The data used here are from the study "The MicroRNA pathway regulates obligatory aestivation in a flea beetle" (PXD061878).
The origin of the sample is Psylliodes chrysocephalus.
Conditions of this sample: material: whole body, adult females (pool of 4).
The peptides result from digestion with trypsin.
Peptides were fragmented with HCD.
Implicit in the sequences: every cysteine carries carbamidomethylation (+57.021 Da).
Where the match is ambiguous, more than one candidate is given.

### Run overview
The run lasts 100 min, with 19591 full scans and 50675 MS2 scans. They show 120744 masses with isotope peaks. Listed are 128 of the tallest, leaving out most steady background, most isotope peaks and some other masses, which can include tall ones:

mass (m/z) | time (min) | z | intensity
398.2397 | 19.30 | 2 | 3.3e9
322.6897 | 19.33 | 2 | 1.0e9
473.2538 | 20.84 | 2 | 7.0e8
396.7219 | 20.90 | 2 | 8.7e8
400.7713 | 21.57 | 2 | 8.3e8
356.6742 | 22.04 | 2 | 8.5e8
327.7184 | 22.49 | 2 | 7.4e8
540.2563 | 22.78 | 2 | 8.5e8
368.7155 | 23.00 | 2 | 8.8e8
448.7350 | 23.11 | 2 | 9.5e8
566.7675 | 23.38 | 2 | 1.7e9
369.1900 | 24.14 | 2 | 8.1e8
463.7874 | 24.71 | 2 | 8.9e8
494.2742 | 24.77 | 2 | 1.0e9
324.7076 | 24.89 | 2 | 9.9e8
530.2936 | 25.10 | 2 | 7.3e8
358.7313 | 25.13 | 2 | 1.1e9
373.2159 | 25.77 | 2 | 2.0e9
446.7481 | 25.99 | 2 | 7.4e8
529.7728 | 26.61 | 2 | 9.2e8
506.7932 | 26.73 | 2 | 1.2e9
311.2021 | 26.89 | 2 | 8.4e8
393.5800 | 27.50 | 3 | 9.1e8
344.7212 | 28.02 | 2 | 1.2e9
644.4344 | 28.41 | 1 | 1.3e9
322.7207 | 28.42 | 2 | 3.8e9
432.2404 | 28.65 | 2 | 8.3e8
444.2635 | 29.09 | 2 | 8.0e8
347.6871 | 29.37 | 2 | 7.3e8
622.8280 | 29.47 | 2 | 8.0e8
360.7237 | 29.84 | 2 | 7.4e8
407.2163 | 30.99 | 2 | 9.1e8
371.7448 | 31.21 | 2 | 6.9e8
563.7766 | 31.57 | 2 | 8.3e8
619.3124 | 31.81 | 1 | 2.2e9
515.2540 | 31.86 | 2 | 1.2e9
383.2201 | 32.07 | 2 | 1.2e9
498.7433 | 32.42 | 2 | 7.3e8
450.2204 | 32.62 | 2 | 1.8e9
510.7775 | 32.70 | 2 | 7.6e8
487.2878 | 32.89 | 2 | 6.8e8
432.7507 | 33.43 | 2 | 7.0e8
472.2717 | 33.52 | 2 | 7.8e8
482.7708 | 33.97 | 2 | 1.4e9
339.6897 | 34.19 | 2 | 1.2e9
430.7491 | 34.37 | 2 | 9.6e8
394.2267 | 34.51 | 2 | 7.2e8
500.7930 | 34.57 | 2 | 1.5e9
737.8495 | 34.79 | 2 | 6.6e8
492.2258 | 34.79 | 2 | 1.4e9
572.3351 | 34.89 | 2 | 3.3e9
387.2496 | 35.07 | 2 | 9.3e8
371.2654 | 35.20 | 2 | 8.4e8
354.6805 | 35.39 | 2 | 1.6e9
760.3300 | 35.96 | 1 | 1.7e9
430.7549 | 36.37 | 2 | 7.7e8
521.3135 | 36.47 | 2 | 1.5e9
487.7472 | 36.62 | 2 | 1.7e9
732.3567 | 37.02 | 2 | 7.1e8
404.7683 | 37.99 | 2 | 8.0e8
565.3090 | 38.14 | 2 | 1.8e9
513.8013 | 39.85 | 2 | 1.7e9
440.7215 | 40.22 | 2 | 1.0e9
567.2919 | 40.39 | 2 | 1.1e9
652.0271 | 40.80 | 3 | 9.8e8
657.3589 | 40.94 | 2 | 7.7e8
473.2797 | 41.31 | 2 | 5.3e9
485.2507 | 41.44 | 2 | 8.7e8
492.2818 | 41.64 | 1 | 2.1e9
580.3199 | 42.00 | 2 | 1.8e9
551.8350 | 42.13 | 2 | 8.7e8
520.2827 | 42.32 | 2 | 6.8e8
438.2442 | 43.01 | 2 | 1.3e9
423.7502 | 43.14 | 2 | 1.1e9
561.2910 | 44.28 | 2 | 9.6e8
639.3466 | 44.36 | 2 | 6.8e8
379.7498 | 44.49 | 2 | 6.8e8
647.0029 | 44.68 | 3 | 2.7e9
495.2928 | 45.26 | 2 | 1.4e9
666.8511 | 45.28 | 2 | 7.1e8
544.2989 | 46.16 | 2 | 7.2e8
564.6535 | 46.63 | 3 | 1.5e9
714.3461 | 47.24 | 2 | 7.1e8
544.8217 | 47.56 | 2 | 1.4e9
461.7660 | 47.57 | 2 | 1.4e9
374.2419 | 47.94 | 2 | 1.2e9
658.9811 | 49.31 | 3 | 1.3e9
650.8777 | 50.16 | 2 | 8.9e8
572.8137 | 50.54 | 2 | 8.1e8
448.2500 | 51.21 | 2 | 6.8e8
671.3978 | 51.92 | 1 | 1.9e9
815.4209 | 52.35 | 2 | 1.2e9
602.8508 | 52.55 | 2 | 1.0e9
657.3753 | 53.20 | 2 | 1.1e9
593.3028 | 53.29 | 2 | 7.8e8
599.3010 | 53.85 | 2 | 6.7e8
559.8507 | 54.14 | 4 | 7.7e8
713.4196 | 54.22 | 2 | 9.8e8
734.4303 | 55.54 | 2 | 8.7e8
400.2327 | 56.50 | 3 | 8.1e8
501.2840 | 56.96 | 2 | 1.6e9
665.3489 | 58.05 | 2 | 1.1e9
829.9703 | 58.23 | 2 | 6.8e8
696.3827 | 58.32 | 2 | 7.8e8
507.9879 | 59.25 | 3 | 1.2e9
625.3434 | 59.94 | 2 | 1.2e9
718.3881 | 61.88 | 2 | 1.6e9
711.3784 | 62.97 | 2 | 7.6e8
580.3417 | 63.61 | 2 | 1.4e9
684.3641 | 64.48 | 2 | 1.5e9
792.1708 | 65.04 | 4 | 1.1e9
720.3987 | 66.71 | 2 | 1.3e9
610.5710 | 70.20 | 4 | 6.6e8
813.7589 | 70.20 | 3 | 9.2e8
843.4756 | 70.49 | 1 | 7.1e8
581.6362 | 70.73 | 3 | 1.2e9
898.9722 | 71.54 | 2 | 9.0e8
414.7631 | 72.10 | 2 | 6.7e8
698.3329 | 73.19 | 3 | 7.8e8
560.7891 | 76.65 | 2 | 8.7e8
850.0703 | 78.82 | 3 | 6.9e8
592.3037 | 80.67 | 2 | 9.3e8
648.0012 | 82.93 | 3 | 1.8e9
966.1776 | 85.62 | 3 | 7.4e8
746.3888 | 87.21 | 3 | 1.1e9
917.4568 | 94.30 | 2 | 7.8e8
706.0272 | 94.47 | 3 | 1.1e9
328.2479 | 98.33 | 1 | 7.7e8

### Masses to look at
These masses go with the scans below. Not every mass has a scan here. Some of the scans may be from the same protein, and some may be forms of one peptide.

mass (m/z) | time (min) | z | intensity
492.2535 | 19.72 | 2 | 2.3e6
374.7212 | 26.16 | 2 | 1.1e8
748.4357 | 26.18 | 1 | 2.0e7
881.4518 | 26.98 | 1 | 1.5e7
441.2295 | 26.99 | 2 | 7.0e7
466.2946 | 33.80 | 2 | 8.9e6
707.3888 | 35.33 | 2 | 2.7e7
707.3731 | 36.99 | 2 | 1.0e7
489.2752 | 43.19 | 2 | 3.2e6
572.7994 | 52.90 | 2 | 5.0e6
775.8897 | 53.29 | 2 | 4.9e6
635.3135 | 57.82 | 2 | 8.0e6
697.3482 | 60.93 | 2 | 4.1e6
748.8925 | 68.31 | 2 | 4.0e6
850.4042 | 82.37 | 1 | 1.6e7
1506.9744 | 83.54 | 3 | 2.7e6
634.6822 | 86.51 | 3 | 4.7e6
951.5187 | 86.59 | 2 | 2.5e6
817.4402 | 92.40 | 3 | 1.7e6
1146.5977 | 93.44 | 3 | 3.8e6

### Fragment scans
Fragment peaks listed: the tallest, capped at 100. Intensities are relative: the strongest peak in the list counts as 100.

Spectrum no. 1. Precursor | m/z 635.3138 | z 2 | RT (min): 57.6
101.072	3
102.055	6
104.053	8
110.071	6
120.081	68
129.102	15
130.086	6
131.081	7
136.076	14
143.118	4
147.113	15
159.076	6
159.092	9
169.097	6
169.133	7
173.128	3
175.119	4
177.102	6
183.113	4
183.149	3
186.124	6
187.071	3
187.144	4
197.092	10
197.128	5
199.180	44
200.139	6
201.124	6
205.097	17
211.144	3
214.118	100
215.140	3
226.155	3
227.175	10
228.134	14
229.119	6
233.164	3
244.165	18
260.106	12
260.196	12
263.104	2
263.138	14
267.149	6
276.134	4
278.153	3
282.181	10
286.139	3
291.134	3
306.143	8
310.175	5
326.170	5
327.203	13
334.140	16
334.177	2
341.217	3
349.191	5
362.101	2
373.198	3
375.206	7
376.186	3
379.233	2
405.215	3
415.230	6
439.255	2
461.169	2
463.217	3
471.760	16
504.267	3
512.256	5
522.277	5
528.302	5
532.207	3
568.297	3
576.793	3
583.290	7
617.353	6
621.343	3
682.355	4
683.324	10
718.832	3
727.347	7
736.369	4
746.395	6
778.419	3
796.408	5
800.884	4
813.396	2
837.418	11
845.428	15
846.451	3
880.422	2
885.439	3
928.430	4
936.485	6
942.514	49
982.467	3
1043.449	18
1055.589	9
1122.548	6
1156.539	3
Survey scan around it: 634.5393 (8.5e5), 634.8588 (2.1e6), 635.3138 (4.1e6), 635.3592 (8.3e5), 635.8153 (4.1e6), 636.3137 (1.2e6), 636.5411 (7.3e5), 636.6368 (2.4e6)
Interpretation: FGEVTDVFMPK
Match confidence: high
Other candidates: -
Protein: TAR DNA-binding protein 43 (PSYICH_LOCUS3554, A0A9P0G6Y8)
Ion assignments: 147.113 -> y1; 244.165 -> y2; 375.206 -> y3; 522.277 -> y4; 621.343 -> y5; 736.369 -> y6; 837.418 -> y7; 936.485 -> y8; 1122.548 -> y10; 205.097 -> b2; 334.140 -> b3; 129.102 -> y1-H2O; 130.086 -> y1-NH3; 226.155 -> y2-H2O; 504.267 -> y4-H2O; 177.102 -> a2; 306.143 -> a3; 286.139 -> internal-GEV; 463.217 -> internal-TDVF; 102.055 -> imm(E); 104.053 -> imm(M); 120.081 -> imm(F)

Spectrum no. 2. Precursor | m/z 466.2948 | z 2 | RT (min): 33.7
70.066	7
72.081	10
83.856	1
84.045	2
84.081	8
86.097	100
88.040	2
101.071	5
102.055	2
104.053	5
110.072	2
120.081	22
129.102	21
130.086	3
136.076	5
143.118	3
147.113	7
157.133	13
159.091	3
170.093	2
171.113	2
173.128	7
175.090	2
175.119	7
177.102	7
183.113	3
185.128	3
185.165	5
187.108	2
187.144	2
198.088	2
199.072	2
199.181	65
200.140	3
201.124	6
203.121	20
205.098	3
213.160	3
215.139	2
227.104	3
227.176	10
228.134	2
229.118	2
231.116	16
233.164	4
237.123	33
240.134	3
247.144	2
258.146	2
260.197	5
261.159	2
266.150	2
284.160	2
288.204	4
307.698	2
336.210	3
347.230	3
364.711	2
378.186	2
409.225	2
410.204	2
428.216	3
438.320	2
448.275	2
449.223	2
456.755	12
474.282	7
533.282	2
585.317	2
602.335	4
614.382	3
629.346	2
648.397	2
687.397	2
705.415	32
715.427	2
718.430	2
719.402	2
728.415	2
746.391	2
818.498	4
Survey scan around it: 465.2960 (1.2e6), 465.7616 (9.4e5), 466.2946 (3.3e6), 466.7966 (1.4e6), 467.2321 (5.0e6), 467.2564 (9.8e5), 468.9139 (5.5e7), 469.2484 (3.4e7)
Interpretation: LIGSLTSIK
Match confidence: very high
Other candidates: -
Protein: Mitochondrial import inner membrane translocase subunit tim17 (PSYICH_LOCUS1510, A0A9P0CES1)
Ion assignments: 147.113 -> y1; 260.197 -> y2; 347.230 -> y3; 448.275 -> y4; 648.397 -> y6; 705.415 -> y7; 818.498 -> y8; 227.176 -> b2; 129.102 -> y1-H2O; 130.086 -> y1-NH3; 687.397 -> y7-H2O; 199.181 -> a2; 143.118 -> internal-IG-CO; 171.113 -> internal-IG; 173.128 -> internal-SL-CO; 183.113 -> internal-SL-H2O; 187.144 -> internal-LT-CO; 201.124 -> internal-SL; 215.139 -> internal-LT; 240.134 -> internal-IGS-H2O; 258.146 -> internal-IGS; 84.081 -> imm(K-NH3); 86.097 -> imm(L/I)

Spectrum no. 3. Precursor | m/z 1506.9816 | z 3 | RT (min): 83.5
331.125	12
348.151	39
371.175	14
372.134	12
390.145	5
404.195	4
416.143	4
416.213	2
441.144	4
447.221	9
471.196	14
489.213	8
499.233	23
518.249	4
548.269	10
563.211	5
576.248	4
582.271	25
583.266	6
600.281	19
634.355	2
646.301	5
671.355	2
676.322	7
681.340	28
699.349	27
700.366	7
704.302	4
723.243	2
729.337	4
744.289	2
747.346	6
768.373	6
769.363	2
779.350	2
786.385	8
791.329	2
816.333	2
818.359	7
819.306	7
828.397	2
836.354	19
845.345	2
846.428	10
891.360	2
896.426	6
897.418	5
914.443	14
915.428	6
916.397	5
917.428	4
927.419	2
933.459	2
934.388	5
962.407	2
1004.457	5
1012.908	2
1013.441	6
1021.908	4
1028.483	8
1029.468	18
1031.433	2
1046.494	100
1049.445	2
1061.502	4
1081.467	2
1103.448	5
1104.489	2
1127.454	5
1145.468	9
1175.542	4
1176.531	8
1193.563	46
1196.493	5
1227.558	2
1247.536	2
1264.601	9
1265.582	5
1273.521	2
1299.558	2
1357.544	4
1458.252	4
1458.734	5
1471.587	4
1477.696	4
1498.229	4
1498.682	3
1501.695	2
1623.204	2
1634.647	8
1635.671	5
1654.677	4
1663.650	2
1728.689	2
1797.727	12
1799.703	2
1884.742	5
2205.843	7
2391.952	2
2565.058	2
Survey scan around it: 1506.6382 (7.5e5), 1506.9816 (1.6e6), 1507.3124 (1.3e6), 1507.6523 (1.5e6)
Interpretation: DGNEFCIATHPDNYYSTGYWTATDCNSLAFPICQTVSQN selected as M+1
Match confidence: high
Other candidates: DGNEFCIATHPDNYYSTGYWTATDCN[Deamidated]SLAFPICQTVSQN (very low)
Protein: C-type lectin domain-containing protein (PSYICH_LOCUS7858, A0A9P0CV04)
Ion assignments, assuming the first: 348.151 -> y3; 447.221 -> y4; 548.269 -> y5; 676.322 -> y6; 836.354 -> y7; 1046.494 -> y9; 1193.563 -> y10; 1264.601 -> y11; 416.143 -> b4; 563.211 -> b5; 723.243 -> b6; 1145.468 -> b10; 1357.544 -> b12; 1471.587 -> b13; 1634.647 -> b14; 1797.727 -> b15; 1884.742 -> b16; 1021.908 -> b18^2; 2205.843 -> b19; 1103.448 -> b19^2; 2391.952 -> b20; 1196.493 -> b20^2; 331.125 -> y3-NH3; 818.359 -> y7-H2O; 1028.483 -> y9-H2O; 1029.468 -> y9-NH3; 1175.542 -> y10-H2O; 1176.531 -> y10-NH3; 819.306 -> b7-NH3; 1127.454 -> b10-H2O; 1012.908 -> b18-H2O^2; 1273.521 -> b22-H2O^2; 1654.677 -> b29-NH3^2; 371.175 -> internal-PIC; 372.134 -> internal-CQT-H2O; 390.145 -> internal-CQT; 416.213 -> internal-QTVS; 489.213 -> internal-CQTV; 499.233 -> internal-PICQ; 600.281 -> internal-PICQT; 699.349 -> internal-PICQTV

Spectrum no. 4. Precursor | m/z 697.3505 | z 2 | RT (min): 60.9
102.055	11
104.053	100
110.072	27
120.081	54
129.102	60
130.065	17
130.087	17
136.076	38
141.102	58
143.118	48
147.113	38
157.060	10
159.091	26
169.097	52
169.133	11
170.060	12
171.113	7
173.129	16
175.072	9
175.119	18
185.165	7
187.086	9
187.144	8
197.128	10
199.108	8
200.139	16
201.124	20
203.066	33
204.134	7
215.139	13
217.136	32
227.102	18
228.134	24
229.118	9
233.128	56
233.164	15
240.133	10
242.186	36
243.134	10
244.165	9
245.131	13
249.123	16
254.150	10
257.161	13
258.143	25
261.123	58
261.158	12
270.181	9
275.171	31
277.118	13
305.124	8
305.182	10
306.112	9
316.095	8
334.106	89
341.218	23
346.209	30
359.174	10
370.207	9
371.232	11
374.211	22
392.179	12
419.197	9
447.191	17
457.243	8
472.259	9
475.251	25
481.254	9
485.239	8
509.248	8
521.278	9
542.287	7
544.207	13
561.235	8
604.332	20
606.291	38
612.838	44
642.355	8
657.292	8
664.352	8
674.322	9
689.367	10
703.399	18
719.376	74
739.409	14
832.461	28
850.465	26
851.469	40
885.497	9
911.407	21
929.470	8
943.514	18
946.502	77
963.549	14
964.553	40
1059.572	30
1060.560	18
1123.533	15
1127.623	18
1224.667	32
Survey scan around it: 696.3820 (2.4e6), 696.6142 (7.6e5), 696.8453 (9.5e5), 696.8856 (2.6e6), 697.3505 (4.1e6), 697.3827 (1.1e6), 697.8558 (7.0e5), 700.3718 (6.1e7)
Interpretation: SDMINILMEAQK selected as M+1
Match confidence: very high
Other candidates: -
Protein: Cytochrome P450 (PSYICH_LOCUS13361, A0A9P0DB39)
Ion assignments: 147.113 -> y1; 275.171 -> y2; 346.209 -> y3; 475.251 -> y4; 606.291 -> y5; 719.376 -> y6; 832.461 -> y7; 946.502 -> y8; 203.066 -> b2; 334.106 -> b3; 447.191 -> b4; 561.235 -> b5; 674.322 -> b6; 129.102 -> y1-H2O; 130.087 -> y1-NH3; 257.161 -> y2-H2O; 258.143 -> y2-NH3; 457.243 -> y4-H2O; 929.470 -> y8-NH3; 316.095 -> b3-H2O; 544.207 -> b5-NH3; 657.292 -> b6-NH3; 175.072 -> a2; 306.112 -> a3; 419.197 -> a4; 341.218 -> internal-INI; 359.174 -> internal-MIN; 472.259 -> internal-MINI; 102.055 -> imm(E); 104.053 -> imm(M)

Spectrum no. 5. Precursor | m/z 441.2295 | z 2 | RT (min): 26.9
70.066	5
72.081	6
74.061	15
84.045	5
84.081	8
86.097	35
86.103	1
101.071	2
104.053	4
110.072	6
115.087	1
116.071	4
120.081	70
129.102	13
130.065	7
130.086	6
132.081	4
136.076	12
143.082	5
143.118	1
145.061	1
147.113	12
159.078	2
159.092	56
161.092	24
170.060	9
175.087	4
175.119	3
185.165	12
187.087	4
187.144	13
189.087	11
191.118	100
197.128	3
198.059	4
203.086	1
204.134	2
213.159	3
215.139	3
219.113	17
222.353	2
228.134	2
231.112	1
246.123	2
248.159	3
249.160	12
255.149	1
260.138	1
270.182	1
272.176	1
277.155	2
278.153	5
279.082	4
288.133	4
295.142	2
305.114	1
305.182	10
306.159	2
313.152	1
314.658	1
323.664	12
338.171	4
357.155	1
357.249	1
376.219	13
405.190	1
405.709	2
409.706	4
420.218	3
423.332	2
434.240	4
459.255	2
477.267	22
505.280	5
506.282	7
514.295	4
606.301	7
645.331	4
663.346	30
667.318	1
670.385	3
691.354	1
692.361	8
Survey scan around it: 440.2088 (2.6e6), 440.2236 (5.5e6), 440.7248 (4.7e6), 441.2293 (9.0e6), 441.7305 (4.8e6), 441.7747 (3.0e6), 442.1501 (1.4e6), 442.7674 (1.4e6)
Interpretation: AFWTAGTK
Match confidence: very high
Other candidates: -
Protein: C-type lectin domain-containing protein (PSYICH_LOCUS7858, A0A9P0CV04)
Ion assignments: 147.113 -> y1; 248.159 -> y2; 305.182 -> y3; 376.219 -> y4; 477.267 -> y5; 663.346 -> y6; 405.709 -> y7^2; 219.113 -> b2; 405.190 -> b3; 129.102 -> y1-H2O; 130.086 -> y1-NH3; 459.255 -> y5-H2O; 645.331 -> y6-H2O; 323.664 -> y6-NH3^2; 191.118 -> a2; 159.078 -> internal-GT; 260.138 -> internal-WT-CO; 288.133 -> internal-WT; 74.061 -> imm(T); 84.081 -> imm(K-NH3); 120.081 -> imm(F); 159.092 -> imm(W)

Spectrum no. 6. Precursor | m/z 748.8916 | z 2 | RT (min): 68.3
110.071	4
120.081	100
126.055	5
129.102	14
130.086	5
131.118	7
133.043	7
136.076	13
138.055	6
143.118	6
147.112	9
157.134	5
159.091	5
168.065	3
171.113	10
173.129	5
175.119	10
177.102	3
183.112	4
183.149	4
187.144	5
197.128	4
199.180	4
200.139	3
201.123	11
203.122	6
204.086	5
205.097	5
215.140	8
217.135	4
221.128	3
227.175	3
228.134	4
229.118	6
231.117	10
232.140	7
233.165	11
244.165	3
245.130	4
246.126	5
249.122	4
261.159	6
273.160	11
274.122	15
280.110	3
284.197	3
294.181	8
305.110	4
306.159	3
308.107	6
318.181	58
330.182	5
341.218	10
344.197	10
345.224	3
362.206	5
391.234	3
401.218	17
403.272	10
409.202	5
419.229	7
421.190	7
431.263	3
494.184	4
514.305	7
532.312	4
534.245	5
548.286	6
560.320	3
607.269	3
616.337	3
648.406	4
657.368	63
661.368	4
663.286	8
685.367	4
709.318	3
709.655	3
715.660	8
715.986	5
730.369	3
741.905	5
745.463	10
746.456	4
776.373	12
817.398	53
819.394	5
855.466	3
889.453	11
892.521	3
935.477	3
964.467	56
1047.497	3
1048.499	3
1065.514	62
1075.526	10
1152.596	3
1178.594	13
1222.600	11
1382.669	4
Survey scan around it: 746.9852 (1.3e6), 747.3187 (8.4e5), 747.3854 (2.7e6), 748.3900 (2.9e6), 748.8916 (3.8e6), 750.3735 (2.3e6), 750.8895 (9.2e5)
Interpretation: IGFIGGGKM[Oxidation]AQAMAK selected as M+1
Match confidence: moderate
Other candidates: -
Protein: Pyrroline-5-carboxylate reductase (PSYICH_LOCUS8527, A0A9P0GCL4), if the peptide is right
Ion assignments: 147.112 -> y1; 548.286 -> y5; 1065.514 -> y11; 1178.594 -> y12; 171.113 -> b2; 318.181 -> b3; 431.263 -> b4; 129.102 -> y1-H2O; 130.086 -> y1-NH3; 200.139 -> y2-H2O; 201.123 -> y2-NH3; 1048.499 -> y11-NH3; 143.118 -> a2; 403.272 -> a4; 228.134 -> internal-IGG; 274.122 -> internal-AMA; 120.081 -> imm(F)

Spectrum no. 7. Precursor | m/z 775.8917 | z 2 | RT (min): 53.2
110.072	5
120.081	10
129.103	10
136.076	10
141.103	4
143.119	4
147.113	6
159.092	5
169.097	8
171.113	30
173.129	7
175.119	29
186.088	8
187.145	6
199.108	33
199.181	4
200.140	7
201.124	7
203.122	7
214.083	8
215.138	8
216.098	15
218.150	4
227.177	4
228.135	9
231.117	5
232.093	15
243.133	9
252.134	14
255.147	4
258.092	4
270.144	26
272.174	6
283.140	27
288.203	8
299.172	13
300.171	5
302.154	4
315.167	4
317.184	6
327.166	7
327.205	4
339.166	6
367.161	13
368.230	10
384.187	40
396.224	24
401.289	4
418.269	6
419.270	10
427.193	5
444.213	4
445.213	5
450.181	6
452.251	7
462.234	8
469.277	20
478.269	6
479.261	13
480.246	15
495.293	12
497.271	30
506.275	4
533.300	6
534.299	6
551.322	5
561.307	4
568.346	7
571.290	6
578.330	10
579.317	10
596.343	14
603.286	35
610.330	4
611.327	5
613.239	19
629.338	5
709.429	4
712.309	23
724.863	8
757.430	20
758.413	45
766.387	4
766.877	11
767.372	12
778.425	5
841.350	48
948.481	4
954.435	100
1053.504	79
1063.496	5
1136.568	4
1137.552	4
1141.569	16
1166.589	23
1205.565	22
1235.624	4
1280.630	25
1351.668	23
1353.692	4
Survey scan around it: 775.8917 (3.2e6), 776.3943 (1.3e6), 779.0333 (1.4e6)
Interpretation: TPANLVIEVYCDR selected as M+1
Match confidence: very high
Other candidates: -
Protein: Uncharacterized protein (PSYICH_LOCUS14978, A0A9P0GIQ6)
Ion assignments: 175.119 -> y1; 450.181 -> y3; 613.239 -> y4; 712.309 -> y5; 841.350 -> y6; 954.435 -> y7; 1053.504 -> y8; 1166.589 -> y9; 1280.630 -> y10; 1351.668 -> y11; 724.863 -> y12^2; 199.108 -> b2; 270.144 -> b3; 384.187 -> b4; 497.271 -> b5; 596.343 -> b6; 709.429 -> b7; 252.134 -> b3-H2O; 367.161 -> b4-NH3; 479.261 -> b5-H2O; 480.246 -> b5-NH3; 578.330 -> b6-H2O; 579.317 -> b6-NH3; 171.113 -> a2; 469.277 -> a5; 568.346 -> a6; 766.387 -> parent-H2O^2; 766.877 -> parent-NH3^2; 141.103 -> internal-PA-CO; 169.097 -> internal-PA; 186.088 -> internal-AN; 200.140 -> internal-NL-CO; 215.138 -> internal-IE-CO; 228.135 -> internal-NL; 243.133 -> internal-IE; 283.140 -> internal-PAN; 299.172 -> internal-ANL; 327.205 -> internal-NLV; 396.224 -> internal-PANL; 495.293 -> internal-PANLV; 136.076 -> imm(Y); 767.372 -> parent-NH3^2 iso1

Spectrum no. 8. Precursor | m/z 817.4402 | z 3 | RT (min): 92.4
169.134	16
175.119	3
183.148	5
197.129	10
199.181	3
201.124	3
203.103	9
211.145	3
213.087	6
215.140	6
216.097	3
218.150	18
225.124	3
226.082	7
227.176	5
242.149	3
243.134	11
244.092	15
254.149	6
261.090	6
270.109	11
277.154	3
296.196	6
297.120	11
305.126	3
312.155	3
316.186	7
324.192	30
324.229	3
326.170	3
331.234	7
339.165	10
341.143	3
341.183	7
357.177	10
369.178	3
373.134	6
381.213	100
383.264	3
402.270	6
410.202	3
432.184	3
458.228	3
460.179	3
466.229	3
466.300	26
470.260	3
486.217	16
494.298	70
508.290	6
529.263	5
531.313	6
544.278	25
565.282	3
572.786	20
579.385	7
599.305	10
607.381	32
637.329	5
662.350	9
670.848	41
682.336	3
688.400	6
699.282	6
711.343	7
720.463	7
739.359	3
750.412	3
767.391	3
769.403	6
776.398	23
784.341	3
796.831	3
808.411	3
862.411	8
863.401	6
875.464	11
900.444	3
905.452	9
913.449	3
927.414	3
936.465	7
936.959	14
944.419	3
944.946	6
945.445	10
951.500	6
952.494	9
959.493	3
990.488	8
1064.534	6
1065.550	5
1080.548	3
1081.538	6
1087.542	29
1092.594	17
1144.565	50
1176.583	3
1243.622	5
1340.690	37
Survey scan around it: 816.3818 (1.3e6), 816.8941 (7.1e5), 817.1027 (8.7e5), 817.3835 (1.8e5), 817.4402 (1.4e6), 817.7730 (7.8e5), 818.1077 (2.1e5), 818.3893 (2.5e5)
Interpretation: Q[Deamidated]IVGLILENEPVGPDVNMEAIAK
Match confidence: moderate
Other candidates: QIVGLILENEPVGPDVNMEAIAK selected as M+1 (very low)
Protein: AAA+ ATPase domain-containing protein (PSYICH_LOCUS6065, A0A9P0G7K1)
Ion assignments, assuming the first: 218.150 -> y2; 331.234 -> y3; 402.270 -> y4; 531.313 -> y5; 662.350 -> y6; 776.398 -> y7; 875.464 -> y8; 990.488 -> y9; 1087.542 -> y10; 544.278 -> y10^2; 1144.565 -> y11; 572.786 -> y11^2; 1243.622 -> y12; 1340.690 -> y13; 670.848 -> y13^2; 913.449 -> y17^2; 243.134 -> b2; 201.124 -> y2-NH3; 225.124 -> b2-H2O; 324.192 -> b3-H2O; 381.213 -> b4-H2O; 494.298 -> b5-H2O; 607.381 -> b6-H2O; 720.463 -> b7-H2O; 1092.594 -> b10-H2O; 215.140 -> a2; 169.134 -> internal-PV-CO; 197.129 -> internal-PV; 199.181 -> internal-LI-CO; 213.087 -> internal-PD; 216.097 -> internal-EN-CO; 226.082 -> internal-EN-H2O; 227.176 -> internal-LI; 244.092 -> internal-EN; 254.149 -> internal-PVG; 261.090 -> internal-ME; 270.109 -> internal-GPD; 312.155 -> internal-PDV; 326.170 -> internal-EPV; 339.165 -> internal-LEN-H2O; 341.143 -> internal-NEP; 357.177 -> internal-LEN; 369.178 -> internal-VGPD; 373.134 -> internal-ENE; 383.264 -> internal-IVGL; 466.229 -> internal-PVGPD; 470.260 -> internal-ILEN; 486.217 -> internal-LENE

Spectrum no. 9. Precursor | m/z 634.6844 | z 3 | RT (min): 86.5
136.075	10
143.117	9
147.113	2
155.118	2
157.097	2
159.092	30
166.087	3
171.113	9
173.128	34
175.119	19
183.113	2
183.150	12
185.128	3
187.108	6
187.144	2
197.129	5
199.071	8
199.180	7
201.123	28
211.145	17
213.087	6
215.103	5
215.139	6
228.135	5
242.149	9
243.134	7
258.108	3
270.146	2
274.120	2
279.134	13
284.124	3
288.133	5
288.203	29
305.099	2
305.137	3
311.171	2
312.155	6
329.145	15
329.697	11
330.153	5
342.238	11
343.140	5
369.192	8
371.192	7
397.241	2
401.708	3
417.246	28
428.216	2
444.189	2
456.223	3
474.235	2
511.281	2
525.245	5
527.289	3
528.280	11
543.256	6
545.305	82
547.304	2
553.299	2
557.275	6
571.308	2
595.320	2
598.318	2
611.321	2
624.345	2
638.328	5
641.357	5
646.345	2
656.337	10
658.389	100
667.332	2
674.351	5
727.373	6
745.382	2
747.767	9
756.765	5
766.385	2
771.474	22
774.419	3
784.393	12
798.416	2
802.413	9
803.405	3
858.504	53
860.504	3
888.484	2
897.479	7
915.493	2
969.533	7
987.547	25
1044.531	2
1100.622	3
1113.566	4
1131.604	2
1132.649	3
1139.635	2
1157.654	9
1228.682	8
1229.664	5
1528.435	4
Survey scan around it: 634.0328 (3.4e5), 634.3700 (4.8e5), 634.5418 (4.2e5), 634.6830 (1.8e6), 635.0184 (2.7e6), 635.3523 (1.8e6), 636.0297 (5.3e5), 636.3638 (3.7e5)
Interpretation: VTWSSIAGLESLIQELR
Match confidence: very high
Other candidates: -
Protein: AAA+ ATPase domain-containing protein (PSYICH_LOCUS6065, A0A9P0G7K1)
Ion assignments: 175.119 -> y1; 288.203 -> y2; 417.246 -> y3; 545.305 -> y4; 658.389 -> y5; 329.697 -> y5^2; 771.474 -> y6; 858.504 -> y7; 987.547 -> y8; 1100.622 -> y9; 1157.654 -> y10; 1228.682 -> y11; 201.123 -> b2; 474.235 -> b4; 674.351 -> b6; 745.382 -> b7; 802.413 -> b8; 915.493 -> b9; 1044.531 -> b10; 527.289 -> y4-H2O; 528.280 -> y4-NH3; 641.357 -> y5-NH3; 969.533 -> y8-H2O; 1139.635 -> y10-H2O; 183.113 -> b2-H2O; 369.192 -> b3-H2O; 456.223 -> b4-H2O; 543.256 -> b5-H2O; 656.337 -> b6-H2O; 727.373 -> b7-H2O; 784.393 -> b8-H2O; 897.479 -> b9-H2O; 1113.566 -> b11-H2O; 173.128 -> a2; 774.419 -> a8; 143.117 -> internal-GL-CO; 171.113 -> internal-GL; 185.128 -> internal-IA; 215.139 -> internal-LE-CO; 242.149 -> internal-IQ; 243.134 -> internal-LE; 258.108 -> internal-QE; 274.120 -> internal-WS; 288.133 -> internal-TW; 371.192 -> internal-IQE; 159.092 -> imm(W)

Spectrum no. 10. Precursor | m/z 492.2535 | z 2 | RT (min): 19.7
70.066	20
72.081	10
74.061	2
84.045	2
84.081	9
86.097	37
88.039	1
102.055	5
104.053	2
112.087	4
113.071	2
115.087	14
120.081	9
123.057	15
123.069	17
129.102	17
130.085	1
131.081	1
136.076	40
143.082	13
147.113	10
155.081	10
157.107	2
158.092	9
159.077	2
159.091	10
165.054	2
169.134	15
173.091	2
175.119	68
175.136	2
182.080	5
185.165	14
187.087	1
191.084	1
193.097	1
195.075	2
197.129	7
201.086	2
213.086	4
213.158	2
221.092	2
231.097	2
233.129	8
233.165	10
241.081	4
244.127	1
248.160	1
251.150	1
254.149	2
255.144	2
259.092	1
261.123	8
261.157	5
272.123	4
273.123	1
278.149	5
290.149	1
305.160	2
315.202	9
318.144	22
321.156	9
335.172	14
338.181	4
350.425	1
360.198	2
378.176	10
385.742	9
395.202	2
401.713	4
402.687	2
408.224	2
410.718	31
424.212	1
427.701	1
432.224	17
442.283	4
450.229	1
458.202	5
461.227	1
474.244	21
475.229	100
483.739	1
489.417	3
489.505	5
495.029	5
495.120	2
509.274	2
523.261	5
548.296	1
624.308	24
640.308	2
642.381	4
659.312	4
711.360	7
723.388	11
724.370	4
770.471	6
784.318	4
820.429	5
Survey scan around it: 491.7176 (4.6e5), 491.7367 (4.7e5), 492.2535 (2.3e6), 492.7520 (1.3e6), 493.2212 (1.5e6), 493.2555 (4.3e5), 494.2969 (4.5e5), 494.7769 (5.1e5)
Interpretation: YPVTYNAR
Match confidence: very high
Other candidates: -
Protein: Uncharacterized protein (PSYICH_LOCUS1663, A0A9P0CHA4)
Ion assignments: 175.119 -> y1; 523.261 -> y4; 820.429 -> y7; 410.718 -> y7^2; 261.123 -> b2; 624.308 -> b5; 157.107 -> y1-H2O; 158.092 -> y1-NH3; 401.713 -> y7-H2O^2; 233.129 -> a2; 483.739 -> parent-NH3^2; 70.066 -> imm(P); 72.081 -> imm(V); 74.061 -> imm(T); 112.087 -> imm(R-NH3); 136.076 -> imm(Y)

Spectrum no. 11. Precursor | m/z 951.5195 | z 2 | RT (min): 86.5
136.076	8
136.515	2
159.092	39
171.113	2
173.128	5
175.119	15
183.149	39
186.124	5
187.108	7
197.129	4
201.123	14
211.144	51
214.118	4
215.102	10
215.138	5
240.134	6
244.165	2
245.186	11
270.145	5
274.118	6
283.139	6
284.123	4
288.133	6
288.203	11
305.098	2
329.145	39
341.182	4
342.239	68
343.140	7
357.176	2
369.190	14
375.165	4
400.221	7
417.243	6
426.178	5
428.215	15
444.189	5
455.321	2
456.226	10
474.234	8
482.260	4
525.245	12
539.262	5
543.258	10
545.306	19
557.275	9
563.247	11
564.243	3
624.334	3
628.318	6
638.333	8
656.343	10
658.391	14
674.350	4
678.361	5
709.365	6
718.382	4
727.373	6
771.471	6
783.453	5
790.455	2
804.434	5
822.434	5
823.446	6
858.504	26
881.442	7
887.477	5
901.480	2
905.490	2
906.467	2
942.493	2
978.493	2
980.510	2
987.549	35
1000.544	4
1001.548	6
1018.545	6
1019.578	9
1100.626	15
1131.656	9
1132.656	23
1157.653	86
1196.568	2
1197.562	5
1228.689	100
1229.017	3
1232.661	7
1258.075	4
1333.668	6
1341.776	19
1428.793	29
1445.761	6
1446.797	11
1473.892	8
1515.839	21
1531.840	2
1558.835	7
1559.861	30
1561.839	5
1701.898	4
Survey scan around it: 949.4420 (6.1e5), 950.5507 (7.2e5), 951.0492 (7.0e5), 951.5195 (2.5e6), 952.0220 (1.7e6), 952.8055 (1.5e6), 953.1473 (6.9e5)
Same neutral mass as scan 9, in a different charge state and at about the same time. Recurring here: that scan's y4, y5, y6, y7, y8, y9, y10 and y11.
Interpretation: VTWSSIAGLESLIQELR
Match confidence: very high
Other candidates: -
Protein: AAA+ ATPase domain-containing protein (PSYICH_LOCUS6065, A0A9P0G7K1)
Ion assignments: 175.119 -> y1; 288.203 -> y2; 417.243 -> y3; 545.306 -> y4; 658.391 -> y5; 771.471 -> y6; 858.504 -> y7; 987.549 -> y8; 1100.626 -> y9; 1157.653 -> y10; 1228.689 -> y11; 1341.776 -> y12; 1428.793 -> y13; 1515.839 -> y14; 201.123 -> b2; 474.234 -> b4; 674.350 -> b6; 400.221 -> y3-NH3; 369.190 -> b3-H2O; 456.226 -> b4-H2O; 543.258 -> b5-H2O; 656.343 -> b6-H2O; 727.373 -> b7-H2O; 173.128 -> a2; 171.113 -> internal-GL; 274.118 -> internal-WS; 288.133 -> internal-TW; 375.165 -> internal-TWS; 159.092 -> imm(W)

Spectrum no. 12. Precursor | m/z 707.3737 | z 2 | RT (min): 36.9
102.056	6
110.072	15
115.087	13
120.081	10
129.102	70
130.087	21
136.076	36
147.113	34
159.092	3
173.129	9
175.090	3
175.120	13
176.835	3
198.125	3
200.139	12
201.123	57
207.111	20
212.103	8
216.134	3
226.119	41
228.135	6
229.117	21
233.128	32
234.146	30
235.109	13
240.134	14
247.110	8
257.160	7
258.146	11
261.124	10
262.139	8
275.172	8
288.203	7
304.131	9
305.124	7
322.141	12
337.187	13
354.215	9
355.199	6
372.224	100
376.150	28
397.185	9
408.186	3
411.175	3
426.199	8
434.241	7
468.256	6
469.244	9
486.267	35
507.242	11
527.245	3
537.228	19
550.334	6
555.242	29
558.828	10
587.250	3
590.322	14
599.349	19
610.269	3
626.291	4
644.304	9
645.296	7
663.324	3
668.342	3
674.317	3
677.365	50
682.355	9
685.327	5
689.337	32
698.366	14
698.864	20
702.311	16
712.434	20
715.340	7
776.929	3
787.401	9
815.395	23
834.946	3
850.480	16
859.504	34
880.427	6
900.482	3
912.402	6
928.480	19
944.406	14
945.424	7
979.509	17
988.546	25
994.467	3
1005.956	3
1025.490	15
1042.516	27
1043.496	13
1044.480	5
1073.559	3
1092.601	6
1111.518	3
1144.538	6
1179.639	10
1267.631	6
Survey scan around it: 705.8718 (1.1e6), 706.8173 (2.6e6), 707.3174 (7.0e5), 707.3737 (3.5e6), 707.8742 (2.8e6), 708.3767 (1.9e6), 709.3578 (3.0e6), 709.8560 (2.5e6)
Interpretation: [Gln->pyro-Glu]-QGEKEFLLNPQK
Match confidence: very high
Other candidates: -
Protein: C-type lectin domain-containing protein (PSYICH_LOCUS7858, A0A9P0CV04)
Ion assignments: 147.113 -> y1; 275.172 -> y2; 372.224 -> y3; 486.267 -> y4; 599.349 -> y5; 712.434 -> y6; 859.504 -> y7; 988.546 -> y8; 558.828 -> y9^2; 426.199 -> b4; 555.242 -> b5; 702.311 -> b6; 815.395 -> b7; 928.480 -> b8; 1042.516 -> b9; 1267.631 -> b11; 129.102 -> y1-H2O; 130.087 -> y1-NH3; 257.160 -> y2-H2O; 258.146 -> y2-NH3; 354.215 -> y3-H2O; 355.199 -> y3-NH3; 468.256 -> y4-H2O; 469.244 -> y4-NH3; 408.186 -> b4-H2O; 537.228 -> b5-H2O; 1025.490 -> b9-NH3; 527.245 -> a5; 674.317 -> a6; 787.401 -> a7; 900.482 -> a8; 698.366 -> parent-H2O^2; 698.864 -> parent-NH3^2; 102.056 -> imm(E); 120.081 -> imm(F)

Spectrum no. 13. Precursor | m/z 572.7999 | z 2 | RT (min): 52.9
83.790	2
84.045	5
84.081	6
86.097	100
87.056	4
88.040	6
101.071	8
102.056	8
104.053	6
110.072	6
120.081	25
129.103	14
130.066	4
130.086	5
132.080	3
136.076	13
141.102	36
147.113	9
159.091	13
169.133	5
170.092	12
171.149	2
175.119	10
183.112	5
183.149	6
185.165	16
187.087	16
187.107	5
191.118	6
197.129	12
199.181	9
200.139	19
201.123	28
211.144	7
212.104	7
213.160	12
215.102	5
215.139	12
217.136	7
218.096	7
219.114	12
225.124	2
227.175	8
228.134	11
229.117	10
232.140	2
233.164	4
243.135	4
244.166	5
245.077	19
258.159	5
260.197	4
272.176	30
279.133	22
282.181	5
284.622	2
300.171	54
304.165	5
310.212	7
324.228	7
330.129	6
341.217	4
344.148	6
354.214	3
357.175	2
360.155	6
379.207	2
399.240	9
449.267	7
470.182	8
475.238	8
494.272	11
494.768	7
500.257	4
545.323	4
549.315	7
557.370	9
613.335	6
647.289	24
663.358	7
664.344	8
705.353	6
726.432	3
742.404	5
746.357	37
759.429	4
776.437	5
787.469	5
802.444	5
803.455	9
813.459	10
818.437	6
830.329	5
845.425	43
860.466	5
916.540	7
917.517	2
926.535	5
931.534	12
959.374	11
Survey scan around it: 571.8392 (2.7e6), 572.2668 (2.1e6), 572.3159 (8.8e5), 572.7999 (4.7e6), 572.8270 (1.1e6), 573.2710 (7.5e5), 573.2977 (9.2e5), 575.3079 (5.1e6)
Interpretation: LWVVGDNWR
Match confidence: moderate
Other candidates: -
Protein: Cytochrome P450 (PSYICH_LOCUS13361, A0A9P0DB39), if the peptide is right
Ion assignments: 175.119 -> y1; 475.238 -> y3; 647.289 -> y5; 746.357 -> y6; 845.425 -> y7; 300.171 -> b2; 399.240 -> b3; 272.176 -> a2; 86.097 -> imm(L/I); 87.056 -> imm(N); 88.040 -> imm(D); 159.091 -> imm(W)

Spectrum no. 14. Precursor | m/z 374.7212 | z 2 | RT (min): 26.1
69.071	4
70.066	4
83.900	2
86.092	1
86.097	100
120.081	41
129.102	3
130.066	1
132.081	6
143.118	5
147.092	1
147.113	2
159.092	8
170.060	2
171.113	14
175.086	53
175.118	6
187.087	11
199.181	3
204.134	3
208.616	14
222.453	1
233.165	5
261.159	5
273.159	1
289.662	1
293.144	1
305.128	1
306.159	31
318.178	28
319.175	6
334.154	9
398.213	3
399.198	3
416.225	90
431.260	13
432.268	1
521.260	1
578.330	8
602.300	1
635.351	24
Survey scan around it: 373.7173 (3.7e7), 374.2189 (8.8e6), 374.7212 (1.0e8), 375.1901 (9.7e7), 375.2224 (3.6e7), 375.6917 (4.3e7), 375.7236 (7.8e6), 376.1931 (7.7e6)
Interpretation: IGFIGGGK
Match confidence: very high
Other candidates: -
Protein: Pyrroline-5-carboxylate reductase (PSYICH_LOCUS8527, A0A9P0GCL4)
Ion assignments: 147.113 -> y1; 204.134 -> y2; 261.159 -> y3; 578.330 -> y6; 635.351 -> y7; 171.113 -> b2; 318.178 -> b3; 431.260 -> b4; 129.102 -> y1-H2O; 143.118 -> a2; 86.097 -> imm(L/I); 120.081 -> imm(F)

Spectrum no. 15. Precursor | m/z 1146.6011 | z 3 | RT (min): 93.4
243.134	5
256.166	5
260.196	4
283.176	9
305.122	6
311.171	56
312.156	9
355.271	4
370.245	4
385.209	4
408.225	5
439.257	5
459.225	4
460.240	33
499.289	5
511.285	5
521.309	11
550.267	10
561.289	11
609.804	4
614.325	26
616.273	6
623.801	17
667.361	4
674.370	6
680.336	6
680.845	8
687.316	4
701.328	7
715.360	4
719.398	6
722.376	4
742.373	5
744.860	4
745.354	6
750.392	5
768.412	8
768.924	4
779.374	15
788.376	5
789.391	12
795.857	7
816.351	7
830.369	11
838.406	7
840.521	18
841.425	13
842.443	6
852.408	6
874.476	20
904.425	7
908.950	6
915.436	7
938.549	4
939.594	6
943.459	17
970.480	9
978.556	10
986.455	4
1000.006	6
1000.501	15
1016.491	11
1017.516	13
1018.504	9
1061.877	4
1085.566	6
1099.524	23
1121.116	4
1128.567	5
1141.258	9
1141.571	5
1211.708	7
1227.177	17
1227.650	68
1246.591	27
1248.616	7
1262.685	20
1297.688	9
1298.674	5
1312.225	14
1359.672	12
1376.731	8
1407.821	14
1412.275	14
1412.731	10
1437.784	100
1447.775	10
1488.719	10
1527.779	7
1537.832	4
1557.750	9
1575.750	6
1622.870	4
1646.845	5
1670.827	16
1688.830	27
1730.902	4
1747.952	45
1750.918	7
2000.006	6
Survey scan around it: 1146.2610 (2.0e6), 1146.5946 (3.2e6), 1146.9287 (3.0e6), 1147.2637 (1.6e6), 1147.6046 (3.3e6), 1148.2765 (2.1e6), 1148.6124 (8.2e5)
Interpretation: KQIEDQVEEFLESLPNVPIPILDDLTPSEK selected as M+2
Match confidence: very high
Other candidates: -
Protein: Uncharacterized protein (PSYICH_LOCUS12173, A0A9P0GI75)
Ion assignments: 460.240 -> y4; 561.289 -> y5; 674.370 -> y6; 789.391 -> y7; 904.425 -> y8; 1017.516 -> y9; 1227.650 -> y11; 1437.784 -> y13; 719.398 -> y13^2; 768.924 -> y14^2; 1747.952 -> y16; 874.476 -> y16^2; 370.245 -> b3; 499.289 -> b4; 614.325 -> b5; 742.373 -> b6; 841.425 -> b7; 970.480 -> b8; 1099.524 -> b9; 550.267 -> b9^2; 1246.591 -> b10; 623.801 -> b10^2; 1359.672 -> b11; 680.336 -> b11^2; 1488.719 -> b12; 744.860 -> b12^2; 1575.750 -> b13; 788.376 -> b13^2; 1688.830 -> b14; 1000.006 -> b17^2; 1000.501 -> y9-NH3; 1730.902 -> y16-NH3; 1557.750 -> b13-H2O; 779.374 -> b13-H2O^2; 1670.827 -> b14-H2O; 243.134 -> internal-IE; 311.171 -> internal-PNV; 408.225 -> internal-PNVP; 439.257 -> internal-PILD; 521.309 -> internal-PNVPI; 667.361 -> internal-PILDDL

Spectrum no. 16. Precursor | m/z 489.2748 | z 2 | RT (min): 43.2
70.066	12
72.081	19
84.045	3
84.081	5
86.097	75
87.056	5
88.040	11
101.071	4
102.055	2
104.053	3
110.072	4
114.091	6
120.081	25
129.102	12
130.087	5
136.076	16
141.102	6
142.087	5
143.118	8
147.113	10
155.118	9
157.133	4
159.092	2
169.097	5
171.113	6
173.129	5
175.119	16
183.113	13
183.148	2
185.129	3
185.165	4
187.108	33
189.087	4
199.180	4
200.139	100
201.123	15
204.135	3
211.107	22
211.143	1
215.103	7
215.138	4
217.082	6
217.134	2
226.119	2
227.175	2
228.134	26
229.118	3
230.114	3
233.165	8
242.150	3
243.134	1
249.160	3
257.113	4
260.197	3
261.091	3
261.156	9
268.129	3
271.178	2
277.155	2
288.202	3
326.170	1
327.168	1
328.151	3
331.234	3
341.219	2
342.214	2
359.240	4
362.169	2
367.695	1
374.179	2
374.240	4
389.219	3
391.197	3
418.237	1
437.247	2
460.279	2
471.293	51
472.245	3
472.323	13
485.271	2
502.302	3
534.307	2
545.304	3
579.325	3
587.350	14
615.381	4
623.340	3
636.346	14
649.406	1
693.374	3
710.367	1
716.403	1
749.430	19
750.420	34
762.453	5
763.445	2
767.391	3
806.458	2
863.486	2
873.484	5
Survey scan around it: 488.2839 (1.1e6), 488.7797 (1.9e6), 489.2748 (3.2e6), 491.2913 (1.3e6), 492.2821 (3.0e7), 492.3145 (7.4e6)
Interpretation: NLYDIAIR
Match confidence: very high
Other candidates: -
Protein: Vacuolar protein sorting-associated protein 11 homolog (PSYICH_LOCUS8532, A0A9P0GCG3)
Ion assignments: 175.119 -> y1; 288.202 -> y2; 359.240 -> y3; 472.323 -> y4; 587.350 -> y5; 750.420 -> y6; 228.134 -> b2; 391.197 -> b3; 271.178 -> y2-NH3; 342.214 -> y3-NH3; 211.107 -> b2-NH3; 87.056 -> a1; 200.139 -> a2; 157.133 -> internal-IA-CO; 185.129 -> internal-IA; 201.123 -> internal-DI-CO; 229.118 -> internal-DI; 249.160 -> internal-LY-CO; 277.155 -> internal-LY; 86.097 -> imm(L/I); 88.040 -> imm(D); 136.076 -> imm(Y)

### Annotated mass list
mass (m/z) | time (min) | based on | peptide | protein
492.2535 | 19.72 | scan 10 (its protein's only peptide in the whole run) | YPVTYNAR | Uncharacterized protein (A0A9P0CHA4) (rests on one peptide)
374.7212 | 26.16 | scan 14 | IGFIGGGK | Pyrroline-5-carboxylate reductase (A0A9P0GCL4)
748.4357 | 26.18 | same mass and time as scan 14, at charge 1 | IGFIGGGK | Pyrroline-5-carboxylate reductase (A0A9P0GCL4)
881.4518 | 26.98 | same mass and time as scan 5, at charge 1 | AFWTAGTK | C-type lectin domain-containing protein (A0A9P0CV04)
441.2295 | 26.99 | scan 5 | AFWTAGTK | C-type lectin domain-containing protein (A0A9P0CV04)
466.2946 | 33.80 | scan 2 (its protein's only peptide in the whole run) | LIGSLTSIK | Mitochondrial import inner membrane translocase subunit tim17 (A0A9P0CES1) (rests on one peptide)
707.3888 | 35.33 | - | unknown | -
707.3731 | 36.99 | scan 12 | [Gln->pyro-Glu]-QGEKEFLLNPQK | C-type lectin domain-containing protein (A0A9P0CV04)
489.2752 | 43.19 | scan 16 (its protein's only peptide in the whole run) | NLYDIAIR | Vacuolar protein sorting-associated protein 11 homolog (A0A9P0GCG3) (rests on one peptide)
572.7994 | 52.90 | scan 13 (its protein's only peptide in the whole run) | LWVVGDNWR (uncertain) | Cytochrome P450 (A0A9P0DB39), if the peptide is right (rests on one peptide)
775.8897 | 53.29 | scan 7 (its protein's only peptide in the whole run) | TPANLVIEVYCDR selected as M+1 | Uncharacterized protein (A0A9P0GIQ6) (rests on one peptide)
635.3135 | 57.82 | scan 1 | FGEVTDVFMPK | TAR DNA-binding protein 43 (A0A9P0G6Y8)
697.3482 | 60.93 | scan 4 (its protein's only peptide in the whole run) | SDMINILMEAQK selected as M+1 | Cytochrome P450 (A0A9P0DB39) (rests on one peptide)
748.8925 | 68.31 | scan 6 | IGFIGGGKM[Oxidation]AQAMAK selected as M+1 (uncertain) | Pyrroline-5-carboxylate reductase (A0A9P0GCL4), if the peptide is right
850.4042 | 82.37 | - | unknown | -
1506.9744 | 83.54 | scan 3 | DGNEFCIATHPDNYYSTGYWTATDCNSLAFPICQTVSQN selected as M+1 | C-type lectin domain-containing protein (A0A9P0CV04)
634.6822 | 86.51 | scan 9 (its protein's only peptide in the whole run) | VTWSSIAGLESLIQELR | AAA+ ATPase domain-containing protein (A0A9P0G7K1) (rests on one peptide)
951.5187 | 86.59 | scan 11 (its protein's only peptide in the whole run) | VTWSSIAGLESLIQELR | AAA+ ATPase domain-containing protein (A0A9P0G7K1) (rests on one peptide)
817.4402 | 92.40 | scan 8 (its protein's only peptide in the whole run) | Q[Deamidated]IVGLILENEPVGPDVNMEAIAK (uncertain) | AAA+ ATPase domain-containing protein (A0A9P0G7K1) (rests on one peptide)
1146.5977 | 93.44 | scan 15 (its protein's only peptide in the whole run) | KQIEDQVEEFLESLPNVPIPILDDLTPSEK selected as M+2 | Uncharacterized protein (A0A9P0GI75) (rests on one peptide)

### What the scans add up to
- Scans 3, 5 and 12: 3 peptides of C-type lectin domain-containing protein (PSYICH_LOCUS7858, A0A9P0CV04). These scans cover residues 32-43, 87-94 and 124-162 of its 162 residues.
- Scans 8, 9 and 11: 2 peptides of AAA+ ATPase domain-containing protein (PSYICH_LOCUS6065, A0A9P0G7K1). These scans cover residues 88-104 and 267-289 of its 366 residues.